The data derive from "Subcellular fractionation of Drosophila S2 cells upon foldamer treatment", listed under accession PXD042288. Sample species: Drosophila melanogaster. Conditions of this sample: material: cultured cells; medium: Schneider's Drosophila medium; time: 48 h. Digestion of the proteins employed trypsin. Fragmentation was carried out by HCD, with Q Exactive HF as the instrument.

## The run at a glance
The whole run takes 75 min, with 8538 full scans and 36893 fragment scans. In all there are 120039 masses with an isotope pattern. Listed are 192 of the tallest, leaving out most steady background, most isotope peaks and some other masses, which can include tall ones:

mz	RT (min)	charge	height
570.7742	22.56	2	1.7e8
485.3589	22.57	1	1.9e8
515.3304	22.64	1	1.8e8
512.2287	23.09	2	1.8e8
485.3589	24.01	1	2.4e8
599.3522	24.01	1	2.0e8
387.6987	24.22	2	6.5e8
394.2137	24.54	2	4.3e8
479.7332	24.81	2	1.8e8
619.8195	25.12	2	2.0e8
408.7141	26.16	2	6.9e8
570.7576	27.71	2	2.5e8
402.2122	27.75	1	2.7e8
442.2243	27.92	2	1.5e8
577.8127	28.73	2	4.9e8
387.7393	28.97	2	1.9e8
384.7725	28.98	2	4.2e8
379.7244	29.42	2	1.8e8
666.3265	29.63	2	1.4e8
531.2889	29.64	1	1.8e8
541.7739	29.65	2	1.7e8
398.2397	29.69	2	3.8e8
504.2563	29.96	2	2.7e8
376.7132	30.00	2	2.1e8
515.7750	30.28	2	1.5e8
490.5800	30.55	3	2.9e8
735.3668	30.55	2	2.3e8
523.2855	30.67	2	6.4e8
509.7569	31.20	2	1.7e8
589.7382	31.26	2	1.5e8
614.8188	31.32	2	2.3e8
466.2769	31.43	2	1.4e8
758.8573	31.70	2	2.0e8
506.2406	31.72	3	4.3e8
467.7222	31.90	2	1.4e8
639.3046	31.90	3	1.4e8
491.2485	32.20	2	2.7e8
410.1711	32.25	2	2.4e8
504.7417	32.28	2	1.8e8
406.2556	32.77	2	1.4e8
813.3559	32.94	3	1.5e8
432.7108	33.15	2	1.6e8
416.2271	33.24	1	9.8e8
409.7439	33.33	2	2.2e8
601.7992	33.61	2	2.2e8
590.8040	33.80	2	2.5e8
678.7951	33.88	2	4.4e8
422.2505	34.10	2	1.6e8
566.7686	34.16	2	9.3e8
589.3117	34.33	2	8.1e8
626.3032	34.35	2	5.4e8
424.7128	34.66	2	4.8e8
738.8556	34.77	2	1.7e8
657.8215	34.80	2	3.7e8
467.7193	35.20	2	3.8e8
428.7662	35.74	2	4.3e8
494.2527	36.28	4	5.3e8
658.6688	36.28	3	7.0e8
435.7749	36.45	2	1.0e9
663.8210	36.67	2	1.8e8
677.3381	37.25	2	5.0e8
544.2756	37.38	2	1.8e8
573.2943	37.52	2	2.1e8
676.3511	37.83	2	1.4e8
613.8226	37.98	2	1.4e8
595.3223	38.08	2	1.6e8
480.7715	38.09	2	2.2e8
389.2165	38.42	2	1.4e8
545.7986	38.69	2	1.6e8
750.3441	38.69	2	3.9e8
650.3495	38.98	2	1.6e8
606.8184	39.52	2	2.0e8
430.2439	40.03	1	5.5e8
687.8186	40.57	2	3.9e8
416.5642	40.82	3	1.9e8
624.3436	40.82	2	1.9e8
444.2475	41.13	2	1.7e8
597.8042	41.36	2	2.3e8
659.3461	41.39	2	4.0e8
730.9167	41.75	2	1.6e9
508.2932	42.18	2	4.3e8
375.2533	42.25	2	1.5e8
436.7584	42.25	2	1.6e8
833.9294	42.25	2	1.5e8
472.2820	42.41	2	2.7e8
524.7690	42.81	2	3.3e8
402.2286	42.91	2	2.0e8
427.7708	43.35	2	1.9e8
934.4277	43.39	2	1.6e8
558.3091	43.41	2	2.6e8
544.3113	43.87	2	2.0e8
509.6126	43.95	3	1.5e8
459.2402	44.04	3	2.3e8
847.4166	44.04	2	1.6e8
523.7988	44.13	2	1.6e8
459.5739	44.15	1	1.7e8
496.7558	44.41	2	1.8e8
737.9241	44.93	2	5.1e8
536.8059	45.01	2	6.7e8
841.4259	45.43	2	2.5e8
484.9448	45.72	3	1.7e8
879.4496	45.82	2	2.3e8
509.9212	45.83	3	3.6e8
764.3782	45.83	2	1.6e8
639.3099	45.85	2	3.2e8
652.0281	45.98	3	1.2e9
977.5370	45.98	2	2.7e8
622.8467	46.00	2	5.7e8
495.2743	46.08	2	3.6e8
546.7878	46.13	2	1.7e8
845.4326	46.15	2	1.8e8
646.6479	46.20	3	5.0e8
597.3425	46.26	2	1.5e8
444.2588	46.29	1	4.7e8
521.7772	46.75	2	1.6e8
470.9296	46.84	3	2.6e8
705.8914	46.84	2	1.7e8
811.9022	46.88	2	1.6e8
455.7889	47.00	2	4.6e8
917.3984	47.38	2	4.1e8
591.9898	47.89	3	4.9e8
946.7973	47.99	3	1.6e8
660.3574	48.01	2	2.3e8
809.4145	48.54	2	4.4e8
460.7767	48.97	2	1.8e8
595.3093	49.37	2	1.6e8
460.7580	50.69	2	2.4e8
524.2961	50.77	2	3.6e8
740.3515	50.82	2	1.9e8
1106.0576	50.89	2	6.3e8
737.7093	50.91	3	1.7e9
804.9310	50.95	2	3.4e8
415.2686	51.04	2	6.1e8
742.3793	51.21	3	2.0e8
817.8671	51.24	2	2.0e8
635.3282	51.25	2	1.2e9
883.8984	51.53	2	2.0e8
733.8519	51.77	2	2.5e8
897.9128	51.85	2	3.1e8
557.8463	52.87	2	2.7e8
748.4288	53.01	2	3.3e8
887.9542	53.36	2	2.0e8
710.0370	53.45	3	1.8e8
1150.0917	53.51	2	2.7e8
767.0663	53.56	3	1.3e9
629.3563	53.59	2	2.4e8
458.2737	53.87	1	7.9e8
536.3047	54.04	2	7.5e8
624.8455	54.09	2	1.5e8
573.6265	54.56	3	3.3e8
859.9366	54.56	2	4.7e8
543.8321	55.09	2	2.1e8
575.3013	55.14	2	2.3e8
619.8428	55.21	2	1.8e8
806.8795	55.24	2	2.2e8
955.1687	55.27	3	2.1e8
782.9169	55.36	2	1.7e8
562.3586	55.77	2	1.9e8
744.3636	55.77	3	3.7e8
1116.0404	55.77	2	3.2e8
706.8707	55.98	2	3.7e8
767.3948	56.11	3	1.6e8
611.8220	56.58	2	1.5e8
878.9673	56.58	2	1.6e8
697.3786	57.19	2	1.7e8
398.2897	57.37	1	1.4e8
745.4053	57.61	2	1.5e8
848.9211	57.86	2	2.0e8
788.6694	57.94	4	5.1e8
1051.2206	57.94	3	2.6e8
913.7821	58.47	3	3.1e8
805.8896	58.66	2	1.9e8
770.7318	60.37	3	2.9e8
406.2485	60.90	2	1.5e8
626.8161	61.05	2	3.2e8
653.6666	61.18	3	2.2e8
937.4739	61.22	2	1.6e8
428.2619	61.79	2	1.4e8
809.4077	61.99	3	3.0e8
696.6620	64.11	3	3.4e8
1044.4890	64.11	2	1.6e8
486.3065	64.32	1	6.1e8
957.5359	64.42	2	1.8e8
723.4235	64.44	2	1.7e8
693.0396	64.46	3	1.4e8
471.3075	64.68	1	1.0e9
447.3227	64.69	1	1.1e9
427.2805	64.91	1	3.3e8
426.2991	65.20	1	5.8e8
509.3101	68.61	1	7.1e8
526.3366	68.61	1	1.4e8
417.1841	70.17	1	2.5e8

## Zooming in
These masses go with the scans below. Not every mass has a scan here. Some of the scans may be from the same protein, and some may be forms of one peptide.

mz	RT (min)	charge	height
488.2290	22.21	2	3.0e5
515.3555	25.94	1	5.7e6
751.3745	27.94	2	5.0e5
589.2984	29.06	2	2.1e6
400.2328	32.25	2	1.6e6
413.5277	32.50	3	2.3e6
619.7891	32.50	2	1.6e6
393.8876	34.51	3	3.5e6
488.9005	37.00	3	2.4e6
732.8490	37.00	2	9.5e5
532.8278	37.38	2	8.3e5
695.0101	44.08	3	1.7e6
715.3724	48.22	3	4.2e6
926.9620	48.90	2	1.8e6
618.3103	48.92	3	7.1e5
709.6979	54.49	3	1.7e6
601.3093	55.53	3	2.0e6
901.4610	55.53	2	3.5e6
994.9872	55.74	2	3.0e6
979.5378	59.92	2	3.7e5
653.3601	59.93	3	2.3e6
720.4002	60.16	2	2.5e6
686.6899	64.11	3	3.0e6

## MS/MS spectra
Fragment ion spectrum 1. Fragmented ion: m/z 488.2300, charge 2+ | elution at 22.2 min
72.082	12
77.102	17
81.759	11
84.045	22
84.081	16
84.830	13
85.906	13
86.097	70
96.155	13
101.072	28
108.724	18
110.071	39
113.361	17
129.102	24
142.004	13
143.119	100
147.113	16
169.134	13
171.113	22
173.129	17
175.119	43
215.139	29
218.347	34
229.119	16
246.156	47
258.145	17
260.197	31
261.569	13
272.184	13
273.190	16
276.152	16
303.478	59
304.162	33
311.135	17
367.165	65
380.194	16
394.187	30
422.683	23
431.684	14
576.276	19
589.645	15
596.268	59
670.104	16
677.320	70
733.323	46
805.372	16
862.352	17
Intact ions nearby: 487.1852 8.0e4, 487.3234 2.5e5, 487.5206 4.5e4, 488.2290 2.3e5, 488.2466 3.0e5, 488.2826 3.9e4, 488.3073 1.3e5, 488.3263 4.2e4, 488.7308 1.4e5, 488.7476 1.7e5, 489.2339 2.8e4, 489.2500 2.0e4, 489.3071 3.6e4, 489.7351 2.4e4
Assignments: 84.045 = E-H2O immonium; 86.097 = L/I immonium; 110.071 = H immonium; 175.119 = y1; 215.139 = a2; 304.162 = y2; 367.165 = y5^2+; 380.194 = b3; 422.683 = y6-H2O^2+; 431.684 = y6^2+; 596.268 = y4; 733.323 = y5; 862.352 = y6
Best candidate: IEHYEER
Certainty: firm, 98%

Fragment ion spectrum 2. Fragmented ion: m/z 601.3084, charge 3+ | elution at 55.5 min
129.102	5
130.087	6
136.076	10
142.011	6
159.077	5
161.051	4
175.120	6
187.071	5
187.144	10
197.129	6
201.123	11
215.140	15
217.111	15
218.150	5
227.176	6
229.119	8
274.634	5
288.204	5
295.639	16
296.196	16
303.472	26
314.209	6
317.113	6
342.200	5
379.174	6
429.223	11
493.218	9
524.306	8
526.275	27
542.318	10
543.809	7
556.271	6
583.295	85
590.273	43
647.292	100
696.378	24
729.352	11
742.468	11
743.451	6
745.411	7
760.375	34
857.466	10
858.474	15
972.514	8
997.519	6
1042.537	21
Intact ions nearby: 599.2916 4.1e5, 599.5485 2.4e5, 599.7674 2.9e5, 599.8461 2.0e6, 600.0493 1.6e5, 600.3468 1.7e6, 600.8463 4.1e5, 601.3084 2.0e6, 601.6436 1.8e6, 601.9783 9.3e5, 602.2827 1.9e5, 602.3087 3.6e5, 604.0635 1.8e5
Assignments: 175.120 = y1; 187.144 = a2; 197.129 = b2-H2O; 201.123 = internal-TV; 215.140 = b2; 229.119 = internal-LD; 295.639 = y5^2+; 296.196 = b3-H2O; 314.209 = b3; 342.200 = internal-LDL; 379.174 = y3; 429.223 = y4-CH4SO; 493.218 = y4; 524.306 = b5-H2O; 526.275 = y5-CH4SO; 542.318 = b5; 583.295 = y6-CH4SO; 590.273 = y5; 647.292 = y6; 696.378 = y7-CH4SO; 760.375 = y7; 857.466 = b8; 1042.537 = b10
Best candidate: LTVLDLSDNALGPNGM[+15.9949]R
Certainty: firm, 99%

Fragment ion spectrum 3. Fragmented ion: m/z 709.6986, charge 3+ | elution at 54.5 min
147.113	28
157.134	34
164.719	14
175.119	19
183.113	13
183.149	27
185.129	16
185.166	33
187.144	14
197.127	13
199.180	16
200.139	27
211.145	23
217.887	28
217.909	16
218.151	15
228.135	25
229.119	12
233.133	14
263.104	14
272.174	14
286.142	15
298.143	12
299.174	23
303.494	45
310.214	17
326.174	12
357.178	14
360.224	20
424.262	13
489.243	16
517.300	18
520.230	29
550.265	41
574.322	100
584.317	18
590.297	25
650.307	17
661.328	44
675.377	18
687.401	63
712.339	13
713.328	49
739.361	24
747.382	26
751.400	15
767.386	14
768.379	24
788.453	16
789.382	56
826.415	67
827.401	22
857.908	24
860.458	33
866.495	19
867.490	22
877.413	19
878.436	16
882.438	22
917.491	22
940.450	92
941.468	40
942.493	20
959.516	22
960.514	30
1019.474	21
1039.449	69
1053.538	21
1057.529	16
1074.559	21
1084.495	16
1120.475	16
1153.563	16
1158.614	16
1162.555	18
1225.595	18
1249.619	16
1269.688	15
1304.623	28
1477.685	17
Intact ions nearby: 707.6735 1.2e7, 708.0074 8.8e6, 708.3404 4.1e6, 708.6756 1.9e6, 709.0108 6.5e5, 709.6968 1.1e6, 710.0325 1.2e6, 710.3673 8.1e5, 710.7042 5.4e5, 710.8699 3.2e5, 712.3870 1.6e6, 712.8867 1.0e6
Assignments: 147.113 = y1; 200.139 = y2-H2O; 218.151 = y2; 286.142 = a3; 357.178 = internal-GVEA; 517.300 = y5; 550.265 = b5; 574.322 = y6; 687.401 = y7; 712.339 = b13-NH3^2+; 713.328 = b6; 768.379 = b14-H2O^2+; 788.453 = y8; 826.415 = b7; 940.450 = b8; 942.493 = y10-NH3; 959.516 = y10; 1053.538 = b9; 1057.529 = y11-NH3; 1074.559 = y11; 1225.595 = b11
Best candidate: [-17.0265]-QTTVHYLNLDGNTLGVEAAK
Certainty: firm, 99%

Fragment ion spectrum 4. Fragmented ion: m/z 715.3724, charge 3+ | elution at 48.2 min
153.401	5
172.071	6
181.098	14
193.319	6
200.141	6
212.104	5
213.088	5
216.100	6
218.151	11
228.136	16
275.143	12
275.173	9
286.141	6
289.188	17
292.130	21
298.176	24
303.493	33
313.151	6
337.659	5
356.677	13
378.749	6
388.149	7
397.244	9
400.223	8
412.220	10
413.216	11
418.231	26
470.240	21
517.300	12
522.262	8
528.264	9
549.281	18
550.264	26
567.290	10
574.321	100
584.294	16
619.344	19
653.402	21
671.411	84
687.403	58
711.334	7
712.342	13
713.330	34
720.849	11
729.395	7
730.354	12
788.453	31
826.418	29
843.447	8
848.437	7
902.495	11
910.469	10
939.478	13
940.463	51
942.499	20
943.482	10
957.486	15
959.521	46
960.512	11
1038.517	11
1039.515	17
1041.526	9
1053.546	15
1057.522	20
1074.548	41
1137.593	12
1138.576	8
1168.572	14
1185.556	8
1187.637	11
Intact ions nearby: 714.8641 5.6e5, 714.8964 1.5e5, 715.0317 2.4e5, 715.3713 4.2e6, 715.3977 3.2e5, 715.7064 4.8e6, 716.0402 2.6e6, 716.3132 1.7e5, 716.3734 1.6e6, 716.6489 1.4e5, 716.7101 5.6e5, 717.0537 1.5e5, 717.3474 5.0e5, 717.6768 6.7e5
Relative to scan 3, this peptide measures about 17.02 Da heavier. Recurring here: scan 3's y2, y5, y6, y7, y8, y10 and y11. Shifted by that mass: that scan's b5 to 567.290, b6 to 730.354, b8 to 957.486.
Assignments: 172.071 = internal-GN; 200.141 = y2-H2O; 212.104 = b2-H2O; 213.088 = b2-NH3; 216.100 = internal-NT; 218.151 = y2; 228.136 = internal-LN; 275.143 = b5-H2O^2+; 286.141 = internal-LDG; 289.188 = y3; 313.151 = b3-H2O; 356.677 = b6-H2O^2+; 388.149 = internal-DGNT; 400.223 = y4-H2O; 412.220 = b4-H2O; 413.216 = b7-H2O^2+; 418.231 = y4; 470.240 = b8-H2O^2+; 517.300 = y5; 549.281 = b5-H2O; 550.264 = b5-NH3; 567.290 = b5; 574.321 = y6; 584.294 = b10-H2O^2+; 687.403 = y7; 712.342 = b6-H2O; 713.330 = b6-NH3; 720.849 = b13-NH3^2+; 730.354 = b6; 788.453 = y8; 826.418 = b7-NH3; 902.495 = y9; 939.478 = b8-H2O; 940.463 = b8-NH3; 942.499 = y10-NH3; 957.486 = b8; 959.521 = y10; 1053.546 = b9-NH3; 1057.522 = y11-NH3; 1074.548 = y11; 1168.572 = b10-NH3; 1187.637 = y12
Best candidate: QTTVHYLNLDGNTLGVEAAK
Certainty: firm, 99%

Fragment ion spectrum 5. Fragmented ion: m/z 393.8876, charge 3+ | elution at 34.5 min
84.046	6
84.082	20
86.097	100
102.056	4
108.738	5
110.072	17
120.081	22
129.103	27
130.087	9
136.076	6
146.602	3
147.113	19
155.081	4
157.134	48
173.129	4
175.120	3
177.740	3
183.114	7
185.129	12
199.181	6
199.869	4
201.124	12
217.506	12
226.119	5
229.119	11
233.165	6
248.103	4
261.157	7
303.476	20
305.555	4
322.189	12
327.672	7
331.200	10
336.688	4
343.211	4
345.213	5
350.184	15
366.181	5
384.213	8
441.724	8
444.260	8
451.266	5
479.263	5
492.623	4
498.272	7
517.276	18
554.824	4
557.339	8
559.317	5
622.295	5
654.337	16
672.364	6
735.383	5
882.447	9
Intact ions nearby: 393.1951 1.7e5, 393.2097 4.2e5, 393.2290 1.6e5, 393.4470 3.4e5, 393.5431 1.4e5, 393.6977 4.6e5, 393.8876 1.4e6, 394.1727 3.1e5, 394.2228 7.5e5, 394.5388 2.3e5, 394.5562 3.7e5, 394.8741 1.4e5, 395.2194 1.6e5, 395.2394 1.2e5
Assignments: 84.082 = K-NH3 immonium; 86.097 = L/I immonium; 110.072 = H immonium; 129.103 = y1-H2O; 130.087 = y1-NH3; 147.113 = y1; 157.134 = a2; 185.129 = b2; 201.124 = internal-ID-CO; 229.119 = internal-ID; 261.157 = y2; 322.189 = internal-LHA; 327.672 = y6^2+; 366.181 = internal-DLH; 384.213 = y7^2+; 441.724 = y8^2+; 479.263 = internal-IDLH; 498.272 = y9^2+; 517.276 = y5; 654.337 = y6; 882.447 = y8
Best candidate: ALIDLHANANK
Certainty: firm, 99%

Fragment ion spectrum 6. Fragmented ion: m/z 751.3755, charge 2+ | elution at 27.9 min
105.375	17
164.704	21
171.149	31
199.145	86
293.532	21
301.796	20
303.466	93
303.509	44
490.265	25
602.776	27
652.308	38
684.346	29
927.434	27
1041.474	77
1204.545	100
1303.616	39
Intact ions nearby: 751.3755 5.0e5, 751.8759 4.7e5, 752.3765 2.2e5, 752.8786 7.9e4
Assignments: 171.149 = a2; 199.145 = b2; 490.265 = y4; 602.776 = y10^2+; 652.308 = y11^2+; 684.346 = y6; 927.434 = y8; 1041.474 = y9; 1204.545 = y10; 1303.616 = y11
Best candidate: VVVYNNEGHVESR
Certainty: firm, 99%

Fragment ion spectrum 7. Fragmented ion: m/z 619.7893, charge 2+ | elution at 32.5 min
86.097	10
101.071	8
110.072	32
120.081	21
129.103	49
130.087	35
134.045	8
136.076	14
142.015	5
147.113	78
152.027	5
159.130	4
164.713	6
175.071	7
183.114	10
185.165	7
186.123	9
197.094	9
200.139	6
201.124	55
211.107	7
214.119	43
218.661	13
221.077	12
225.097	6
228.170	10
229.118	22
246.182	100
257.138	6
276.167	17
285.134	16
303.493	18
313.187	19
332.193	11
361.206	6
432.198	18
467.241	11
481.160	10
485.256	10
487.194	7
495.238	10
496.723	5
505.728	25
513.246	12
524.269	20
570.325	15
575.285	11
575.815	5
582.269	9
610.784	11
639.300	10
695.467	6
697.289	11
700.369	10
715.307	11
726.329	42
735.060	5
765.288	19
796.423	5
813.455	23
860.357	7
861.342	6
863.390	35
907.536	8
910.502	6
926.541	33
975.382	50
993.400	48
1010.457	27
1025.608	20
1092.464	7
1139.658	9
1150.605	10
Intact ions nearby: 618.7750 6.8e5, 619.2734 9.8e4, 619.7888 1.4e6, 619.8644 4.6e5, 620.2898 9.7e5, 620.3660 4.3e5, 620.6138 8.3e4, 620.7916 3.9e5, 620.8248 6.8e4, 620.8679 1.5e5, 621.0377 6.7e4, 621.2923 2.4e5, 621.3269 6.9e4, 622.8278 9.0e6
Assignments: 110.072 = H immonium; 120.081 = F immonium; 129.103 = y1-H2O; 130.087 = y1-NH3; 136.076 = Y immonium; 147.113 = y1; 201.124 = a2; 211.107 = b2-H2O; 225.097 = internal-HS; 228.170 = y2-H2O; 229.118 = b2; 246.182 = y2; 257.138 = internal-FH-CO; 285.134 = internal-FH; 361.206 = y3; 432.198 = y7^2+; 481.160 = internal-SDYD; 487.194 = internal-FHSD; 495.238 = b4-H2O; 496.723 = y8-H2O^2+; 505.728 = y8^2+; 513.246 = b4; 524.269 = y4; 582.269 = b5-H2O; 610.784 = parent-H2O^2+; 639.300 = y5; 697.289 = b6-H2O; 715.307 = b6; 726.329 = y6; 860.357 = b7-H2O; 863.390 = y7; 975.382 = b8-H2O; 993.400 = b8; 1010.457 = y8; 1092.464 = b9
Best candidate: EVFHSDYDVK
Certainty: firm, 99%
Another precursor seems to contribute: VNVLIRPDGQK [z=2] - 214.119 = b2; 313.187 = b3; 332.193 = y3; 700.369 = y6; 813.455 = y7; 907.536 = b8; 926.541 = y8; 1025.608 = y9; 1139.658 = y10

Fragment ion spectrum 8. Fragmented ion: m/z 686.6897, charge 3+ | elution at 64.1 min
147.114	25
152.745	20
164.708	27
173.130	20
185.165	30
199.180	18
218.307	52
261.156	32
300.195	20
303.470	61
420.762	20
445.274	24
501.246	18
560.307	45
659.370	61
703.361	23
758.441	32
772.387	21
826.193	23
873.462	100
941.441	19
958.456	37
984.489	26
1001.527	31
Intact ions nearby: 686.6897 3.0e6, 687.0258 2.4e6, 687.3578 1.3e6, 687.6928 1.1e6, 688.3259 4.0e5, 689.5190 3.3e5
Assignments: 147.114 = y1; 185.165 = a2; 261.156 = y2; 300.195 = b3; 445.274 = y4; 501.246 = internal-LSWN; 560.307 = y5; 659.370 = y6; 758.441 = y7; 772.387 = b7; 873.462 = y8; 941.441 = b9-NH3; 958.456 = b9; 984.489 = y9-NH3; 1001.527 = y9
Best candidate: VLSWNTAADVQDVVDALNK
Certainty: firm, 99%

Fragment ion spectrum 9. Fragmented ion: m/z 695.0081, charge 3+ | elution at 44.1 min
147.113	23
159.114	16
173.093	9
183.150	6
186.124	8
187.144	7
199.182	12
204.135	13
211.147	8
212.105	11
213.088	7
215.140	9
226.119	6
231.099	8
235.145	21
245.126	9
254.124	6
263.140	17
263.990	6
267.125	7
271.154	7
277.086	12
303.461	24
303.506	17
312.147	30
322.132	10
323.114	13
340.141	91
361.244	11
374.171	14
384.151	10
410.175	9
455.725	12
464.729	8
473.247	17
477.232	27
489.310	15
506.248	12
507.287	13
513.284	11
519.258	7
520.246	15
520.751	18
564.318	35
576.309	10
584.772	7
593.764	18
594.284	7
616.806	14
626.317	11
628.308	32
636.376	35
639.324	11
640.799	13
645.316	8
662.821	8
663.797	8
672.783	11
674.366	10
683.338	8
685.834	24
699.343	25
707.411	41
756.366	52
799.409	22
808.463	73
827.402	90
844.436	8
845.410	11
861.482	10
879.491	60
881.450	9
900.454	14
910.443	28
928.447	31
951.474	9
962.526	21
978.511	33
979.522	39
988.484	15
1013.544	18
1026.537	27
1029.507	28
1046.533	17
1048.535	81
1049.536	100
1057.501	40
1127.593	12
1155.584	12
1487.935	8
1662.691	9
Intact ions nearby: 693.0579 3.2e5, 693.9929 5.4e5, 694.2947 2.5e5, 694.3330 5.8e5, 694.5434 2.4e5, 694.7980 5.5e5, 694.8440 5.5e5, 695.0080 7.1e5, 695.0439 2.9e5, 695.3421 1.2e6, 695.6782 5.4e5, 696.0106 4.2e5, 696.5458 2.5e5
Assignments: 147.113 = y1; 254.124 = b2-NH3; 271.154 = b2; 361.244 = y3; 455.725 = b9-H2O^2+; 464.729 = b9^2+; 489.310 = y4; 513.284 = b4; 520.246 = b10-H2O^2+; 520.751 = b10-H2O^2+ isotope; 593.764 = b11-H2O^2+; 628.308 = b5; 636.376 = y5; 699.343 = b6; 707.411 = y6; 756.366 = b7; 799.409 = a8; 808.463 = y7; 827.402 = b8; 861.482 = y8-H2O; 879.491 = y8; 900.454 = a9; 910.443 = b9-H2O; 928.447 = b9; 1026.537 = y9; 1029.507 = a10; 1057.501 = b10; 1155.584 = y10
Best candidate: NRLEDAGATEM[+15.9949]ATAFQTLK
Certainty: firm, 99%

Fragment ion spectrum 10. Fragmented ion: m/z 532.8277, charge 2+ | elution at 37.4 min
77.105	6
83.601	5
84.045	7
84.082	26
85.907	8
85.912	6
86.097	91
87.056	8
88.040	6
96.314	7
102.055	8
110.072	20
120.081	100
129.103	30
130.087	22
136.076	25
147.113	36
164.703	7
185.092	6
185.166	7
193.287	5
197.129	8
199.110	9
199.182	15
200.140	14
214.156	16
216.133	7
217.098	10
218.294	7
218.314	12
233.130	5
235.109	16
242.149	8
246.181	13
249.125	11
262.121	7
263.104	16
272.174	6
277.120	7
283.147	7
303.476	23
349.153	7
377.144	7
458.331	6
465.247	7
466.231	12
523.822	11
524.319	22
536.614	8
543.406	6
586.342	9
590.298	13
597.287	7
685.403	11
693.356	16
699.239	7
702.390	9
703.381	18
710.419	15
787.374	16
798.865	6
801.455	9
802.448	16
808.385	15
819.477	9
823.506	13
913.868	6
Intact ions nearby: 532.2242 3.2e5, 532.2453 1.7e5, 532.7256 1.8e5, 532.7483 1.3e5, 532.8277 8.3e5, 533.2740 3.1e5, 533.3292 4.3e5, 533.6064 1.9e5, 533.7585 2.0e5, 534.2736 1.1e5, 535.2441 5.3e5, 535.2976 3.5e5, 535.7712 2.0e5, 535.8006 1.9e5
Assignments: 84.045 = Q-NH3 immonium; 84.082 = K-NH3 immonium; 86.097 = L/I immonium; 88.040 = D immonium; 110.072 = H immonium; 129.103 = y1-H2O; 130.087 = y1-NH3; 147.113 = y1; 214.156 = a2; 242.149 = b2; 246.181 = y2; 458.331 = y4; 465.247 = internal-HDIV; 523.822 = parent-H2O^2+; 524.319 = parent-NH3^2+; 590.298 = b5-NH3; 702.390 = b6-H2O; 703.381 = b6-NH3; 710.419 = y6; 801.455 = b7-H2O; 802.448 = b7-NH3; 819.477 = b7; 823.506 = y7
Best candidate: QLIHDIVVK
Certainty: firm, 99%

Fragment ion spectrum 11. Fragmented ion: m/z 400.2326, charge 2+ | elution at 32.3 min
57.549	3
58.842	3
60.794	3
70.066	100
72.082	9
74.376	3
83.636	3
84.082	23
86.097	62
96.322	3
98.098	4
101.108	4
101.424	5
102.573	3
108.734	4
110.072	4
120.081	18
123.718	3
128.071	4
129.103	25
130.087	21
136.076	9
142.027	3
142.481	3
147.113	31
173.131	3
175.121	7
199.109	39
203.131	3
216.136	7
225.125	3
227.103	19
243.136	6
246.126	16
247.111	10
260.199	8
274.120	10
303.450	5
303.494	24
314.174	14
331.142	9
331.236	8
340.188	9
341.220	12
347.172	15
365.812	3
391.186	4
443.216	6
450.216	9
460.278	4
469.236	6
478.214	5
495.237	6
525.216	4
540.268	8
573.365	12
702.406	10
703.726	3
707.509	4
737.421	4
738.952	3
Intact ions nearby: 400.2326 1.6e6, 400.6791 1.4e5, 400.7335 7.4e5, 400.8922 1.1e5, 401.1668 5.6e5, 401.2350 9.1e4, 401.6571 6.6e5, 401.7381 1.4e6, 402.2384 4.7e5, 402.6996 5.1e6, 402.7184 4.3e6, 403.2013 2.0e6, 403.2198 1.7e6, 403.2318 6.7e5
Assignments: 70.066 = P immonium; 84.082 = K-NH3 immonium; 86.097 = L/I immonium; 101.108 = K immonium; 129.103 = y1-H2O; 130.087 = y1-NH3; 147.113 = y1; 199.109 = a2; 225.125 = internal-EI-H2O; 227.103 = b2; 243.136 = internal-EI; 260.199 = y2; 314.174 = internal-EIA; 340.188 = b3; 443.216 = internal-EIAE; 460.278 = y4; 540.268 = b5; 573.365 = y5; 702.406 = y6
Best candidate: PEIAELK
Certainty: fair, 70%

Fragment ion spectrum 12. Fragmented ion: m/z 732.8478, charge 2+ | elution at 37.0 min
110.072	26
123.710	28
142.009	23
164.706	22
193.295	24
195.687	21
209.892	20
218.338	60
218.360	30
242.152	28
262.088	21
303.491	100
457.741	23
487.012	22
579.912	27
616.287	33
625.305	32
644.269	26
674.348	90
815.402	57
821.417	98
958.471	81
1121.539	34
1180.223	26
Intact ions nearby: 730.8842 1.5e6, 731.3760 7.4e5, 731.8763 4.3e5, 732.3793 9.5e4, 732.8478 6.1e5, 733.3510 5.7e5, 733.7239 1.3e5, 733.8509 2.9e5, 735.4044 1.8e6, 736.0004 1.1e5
Assignments: 110.072 = H immonium; 625.305 = y11^2+; 674.348 = y6; 821.417 = y7; 958.471 = y8; 1121.539 = y9
Best candidate: TNGAYHFGEALER
Certainty: good, 90%

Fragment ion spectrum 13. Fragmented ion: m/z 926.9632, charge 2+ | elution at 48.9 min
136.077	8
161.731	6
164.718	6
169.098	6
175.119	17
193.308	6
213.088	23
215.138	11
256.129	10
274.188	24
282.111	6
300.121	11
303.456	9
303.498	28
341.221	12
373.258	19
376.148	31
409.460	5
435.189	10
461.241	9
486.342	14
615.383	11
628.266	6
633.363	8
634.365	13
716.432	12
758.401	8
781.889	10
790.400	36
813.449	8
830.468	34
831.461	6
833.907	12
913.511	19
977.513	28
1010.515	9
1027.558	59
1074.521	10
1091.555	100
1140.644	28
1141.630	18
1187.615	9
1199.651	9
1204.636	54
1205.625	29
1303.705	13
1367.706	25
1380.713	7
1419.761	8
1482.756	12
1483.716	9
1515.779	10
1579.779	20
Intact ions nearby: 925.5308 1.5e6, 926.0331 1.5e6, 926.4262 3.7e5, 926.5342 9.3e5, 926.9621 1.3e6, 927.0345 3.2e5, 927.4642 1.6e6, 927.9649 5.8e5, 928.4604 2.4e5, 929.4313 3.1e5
Assignments: 136.077 = Y immonium; 169.098 = b2-H2O; 175.119 = y1; 213.088 = internal-PD; 256.129 = b3-H2O; 274.188 = y2; 282.111 = internal-SPD-H2O; 300.121 = internal-SPD; 373.258 = y3; 376.148 = internal-PDY; 486.342 = y4; 615.383 = y5; 716.432 = y6; 758.401 = y13-CH4SO^2+; 781.889 = y13-NH3^2+; 790.400 = y13^2+; 813.449 = y7-NH3; 830.468 = y7; 833.907 = y14^2+; 913.511 = y8-CH4SO; 977.513 = y8; 1027.558 = y9-CH4SO; 1074.521 = y9-NH3; 1091.555 = y9; 1140.644 = y10-CH4SO; 1187.615 = y10-NH3; 1204.636 = y10; 1303.705 = y11-CH4SO; 1367.706 = y11; 1515.779 = y13-CH4SO; 1579.779 = y13
Best candidate: VSSPDYLNM[+15.9949]NTELVVR
Certainty: firm, 99%

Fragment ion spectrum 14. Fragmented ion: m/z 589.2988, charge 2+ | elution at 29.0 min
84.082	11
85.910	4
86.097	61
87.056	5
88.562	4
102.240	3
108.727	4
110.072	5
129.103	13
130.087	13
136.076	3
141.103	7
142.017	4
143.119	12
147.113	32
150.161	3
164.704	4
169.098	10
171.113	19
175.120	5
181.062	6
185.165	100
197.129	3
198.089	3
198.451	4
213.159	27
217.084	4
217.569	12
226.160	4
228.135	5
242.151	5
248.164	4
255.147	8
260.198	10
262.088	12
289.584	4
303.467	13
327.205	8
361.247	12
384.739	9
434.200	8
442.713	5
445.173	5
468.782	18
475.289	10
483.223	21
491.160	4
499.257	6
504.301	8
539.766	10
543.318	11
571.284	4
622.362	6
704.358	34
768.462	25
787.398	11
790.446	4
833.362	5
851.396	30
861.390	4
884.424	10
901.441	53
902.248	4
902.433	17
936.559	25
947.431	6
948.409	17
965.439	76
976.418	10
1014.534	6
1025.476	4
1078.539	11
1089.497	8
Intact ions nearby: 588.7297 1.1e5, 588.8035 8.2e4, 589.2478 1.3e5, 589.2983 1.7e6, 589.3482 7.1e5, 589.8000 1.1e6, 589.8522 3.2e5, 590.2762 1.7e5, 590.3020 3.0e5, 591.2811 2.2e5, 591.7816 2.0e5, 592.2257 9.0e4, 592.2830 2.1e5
Assignments: 84.082 = K-NH3 immonium; 86.097 = L/I immonium; 87.056 = N immonium; 129.103 = y1-H2O; 130.087 = y1-NH3; 147.113 = y1; 185.165 = a2; 213.159 = b2; 228.135 = internal-LN; 260.198 = y2; 262.088 = internal-NM[+15.9949]; 327.205 = b3; 361.247 = y3; 445.173 = internal-NDNT; 475.289 = y4; 483.223 = y8^2+; 491.160 = internal-NM[+15.9949]ND; 539.766 = y9^2+; 704.358 = y6; 787.398 = y7-CH4SO; 851.396 = y7; 901.441 = y8-CH4SO; 947.431 = y8-H2O; 948.409 = y8-NH3; 965.439 = y8
Best candidate: VLNM[+15.9949]NDNTLK
Certainty: firm, 99%

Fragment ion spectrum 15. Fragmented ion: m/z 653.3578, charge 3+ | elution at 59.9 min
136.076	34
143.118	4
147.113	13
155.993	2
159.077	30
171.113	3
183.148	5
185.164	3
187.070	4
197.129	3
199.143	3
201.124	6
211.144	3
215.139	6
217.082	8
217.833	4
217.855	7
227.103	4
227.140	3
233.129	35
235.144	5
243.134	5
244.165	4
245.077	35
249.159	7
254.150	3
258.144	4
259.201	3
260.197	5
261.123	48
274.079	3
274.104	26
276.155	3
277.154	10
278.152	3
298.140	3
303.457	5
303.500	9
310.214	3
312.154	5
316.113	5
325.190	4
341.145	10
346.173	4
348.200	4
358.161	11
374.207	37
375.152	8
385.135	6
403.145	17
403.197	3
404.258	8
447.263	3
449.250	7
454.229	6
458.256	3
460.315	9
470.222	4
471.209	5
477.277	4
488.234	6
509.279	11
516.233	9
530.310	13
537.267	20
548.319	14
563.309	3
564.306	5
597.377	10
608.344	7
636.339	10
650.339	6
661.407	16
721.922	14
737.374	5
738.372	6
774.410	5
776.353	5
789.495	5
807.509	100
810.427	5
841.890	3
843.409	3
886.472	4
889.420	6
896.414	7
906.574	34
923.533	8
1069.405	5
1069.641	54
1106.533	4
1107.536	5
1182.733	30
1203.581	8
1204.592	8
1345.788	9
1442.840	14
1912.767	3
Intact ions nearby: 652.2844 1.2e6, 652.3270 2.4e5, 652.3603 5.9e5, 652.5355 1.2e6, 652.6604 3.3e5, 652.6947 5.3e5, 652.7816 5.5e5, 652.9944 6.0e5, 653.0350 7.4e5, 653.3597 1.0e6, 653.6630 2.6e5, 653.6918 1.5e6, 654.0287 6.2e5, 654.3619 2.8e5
Assignments: 136.076 = Y immonium; 147.113 = y1; 159.077 = b2; 183.148 = internal-LP-CO; 187.070 = internal-AD; 197.129 = internal-VP; 201.124 = internal-TV; 211.144 = internal-LP; 215.139 = internal-EL-CO; 217.082 = internal-DE-CO; 233.129 = internal-PY-CO; 243.134 = internal-EL; 245.077 = internal-DE; 249.159 = internal-YL-CO; 260.197 = y2; 261.123 = internal-PY; 274.104 = b3; 277.154 = internal-YL; 310.214 = internal-VPL; 316.113 = internal-ADE; 348.200 = internal-PLH; 358.161 = internal-DEL; 374.207 = internal-LPY; 375.152 = a4; 385.135 = b4-H2O; 403.145 = b4; 404.258 = y7^2+; 449.250 = internal-PLHT; 460.315 = y4; 488.234 = a5; 516.233 = b5; 537.267 = internal-PYLY; 548.319 = internal-PLHTV; 597.377 = y5; 636.339 = internal-PYLYV; 661.407 = internal-PLHTVI; 721.922 = y12^2+; 776.353 = b7; 789.495 = y7-H2O; 807.509 = y7; 889.420 = b8; 906.574 = y8; 1069.641 = y9; 1182.733 = y10; 1345.788 = y11; 1442.840 = y12
Best candidate: SADELPYLYVPLHTVIK
Certainty: firm, 99%

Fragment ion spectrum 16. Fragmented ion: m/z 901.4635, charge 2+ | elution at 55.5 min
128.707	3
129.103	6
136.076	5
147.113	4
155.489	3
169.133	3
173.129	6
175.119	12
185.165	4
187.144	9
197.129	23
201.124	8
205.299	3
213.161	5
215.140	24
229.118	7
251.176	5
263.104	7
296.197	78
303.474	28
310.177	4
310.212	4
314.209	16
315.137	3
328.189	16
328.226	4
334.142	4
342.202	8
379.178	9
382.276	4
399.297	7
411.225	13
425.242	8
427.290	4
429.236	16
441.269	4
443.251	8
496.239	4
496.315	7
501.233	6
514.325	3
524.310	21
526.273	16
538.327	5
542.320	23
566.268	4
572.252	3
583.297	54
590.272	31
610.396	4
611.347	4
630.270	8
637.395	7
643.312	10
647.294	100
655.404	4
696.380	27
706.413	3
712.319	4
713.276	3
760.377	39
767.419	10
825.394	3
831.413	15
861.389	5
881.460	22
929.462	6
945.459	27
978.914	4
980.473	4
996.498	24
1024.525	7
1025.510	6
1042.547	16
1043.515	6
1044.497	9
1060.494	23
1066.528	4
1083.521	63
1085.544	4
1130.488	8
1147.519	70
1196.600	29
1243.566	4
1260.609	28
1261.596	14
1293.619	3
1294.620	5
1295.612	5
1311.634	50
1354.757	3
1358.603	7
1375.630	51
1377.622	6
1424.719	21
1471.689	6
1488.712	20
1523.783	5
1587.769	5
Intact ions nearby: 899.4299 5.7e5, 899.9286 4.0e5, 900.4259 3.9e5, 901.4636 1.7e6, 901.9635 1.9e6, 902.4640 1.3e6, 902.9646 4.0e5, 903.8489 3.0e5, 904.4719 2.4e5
Same neutral mass as scan 2, in a different charge state and at about the same time. Recurring here: that scan's b3, b5, b10, y1, y3, y5, y6 and y7.
Assignments: 173.129 = internal-TV-CO; 175.119 = y1; 185.165 = internal-VL-CO; 187.144 = a2; 197.129 = b2-H2O; 201.124 = internal-TV; 213.161 = internal-VL; 215.140 = b2; 229.118 = internal-LD; 296.197 = b3-H2O; 314.209 = b3; 328.189 = internal-VLD; 342.202 = internal-LDL; 379.178 = y3; 399.297 = a4; 427.290 = b4; 429.236 = internal-TVLD; 441.269 = internal-VLDL; 514.325 = a5; 524.310 = b5-H2O; 526.273 = y5-CH4SO; 542.320 = b5; 583.297 = y6-CH4SO; 590.272 = y5; 630.270 = y6-NH3; 637.395 = b6-H2O; 647.294 = y6; 655.404 = b6; 696.380 = y7-CH4SO; 760.377 = y7; 767.419 = y8-CH4SO; 831.413 = y8; 881.460 = y9-CH4SO; 945.459 = y9; 1024.525 = b10-H2O; 1025.510 = b10-NH3; 1042.547 = b10; 1060.494 = y10; 1083.521 = y11-CH4SO; 1130.488 = y11-NH3; 1147.519 = y11; 1196.600 = y12-CH4SO; 1243.566 = y12-NH3; 1260.609 = y12; 1311.634 = y13-CH4SO; 1358.603 = y13-NH3; 1375.630 = y13; 1424.719 = y14-CH4SO; 1471.689 = y14-NH3; 1488.712 = y14; 1523.783 = y15-CH4SO; 1587.769 = y15
Best candidate: LTVLDLSDNALGPNGM[+15.9949]R
Certainty: firm, 99%

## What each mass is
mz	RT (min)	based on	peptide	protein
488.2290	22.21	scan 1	IEHYEER	Pfrx
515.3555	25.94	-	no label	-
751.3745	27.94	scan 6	VVVYNNEGHVESR	Pfrx
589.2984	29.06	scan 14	VLNM[+15.9949]NDNTLK	RanGAP
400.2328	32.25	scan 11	PEIAELK (uncertain)	-
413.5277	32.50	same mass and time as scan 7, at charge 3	EVFHSDYDVK	RanGAP
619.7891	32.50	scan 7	EVFHSDYDVK	RanGAP
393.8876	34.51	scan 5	ALIDLHANANK	RanGAP
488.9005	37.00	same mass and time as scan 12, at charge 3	TNGAYHFGEALER	RanGAP
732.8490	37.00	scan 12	TNGAYHFGEALER	RanGAP
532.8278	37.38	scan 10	QLIHDIVVK	Pfrx
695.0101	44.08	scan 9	NRLEDAGATEM[+15.9949]ATAFQTLK	RanGAP
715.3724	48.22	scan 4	QTTVHYLNLDGNTLGVEAAK	RanGAP
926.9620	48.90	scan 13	VSSPDYLNM[+15.9949]NTELVVR	Pfrx
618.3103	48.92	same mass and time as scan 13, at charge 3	VSSPDYLNM[+15.9949]NTELVVR	Pfrx
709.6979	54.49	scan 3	[-17.0265]-QTTVHYLNLDGNTLGVEAAK	RanGAP
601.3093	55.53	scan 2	LTVLDLSDNALGPNGM[+15.9949]R	RanGAP
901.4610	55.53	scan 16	LTVLDLSDNALGPNGM[+15.9949]R	RanGAP
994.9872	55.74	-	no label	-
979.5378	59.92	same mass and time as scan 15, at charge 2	SADELPYLYVPLHTVIK	Pfrx
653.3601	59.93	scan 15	SADELPYLYVPLHTVIK	Pfrx
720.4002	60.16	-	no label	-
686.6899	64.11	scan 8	VLSWNTAADVQDVVDALNK	RanGAP

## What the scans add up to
- Scans 1, 6, 10, 13 and 15: 5 peptides of 6-phosphofructo 2-kinase/fructose 2,6-bisphosphatase long form (Pfrx, Q9VWH7). These scans cover residues 354-362, 390-405, 411-417, 441-453 and 622-638 of its 716 residues.
- Scans 2, 3, 4, 5, 7, 8, 9, 12, 14 and 16: 8 peptides of Ran GTPase-activating protein (RanGAP, Q9VIW3). These scans cover residues 25-63, 110-126, 161-171, 186-204, 236-245, 274-286 and 554-563 of its 596 residues.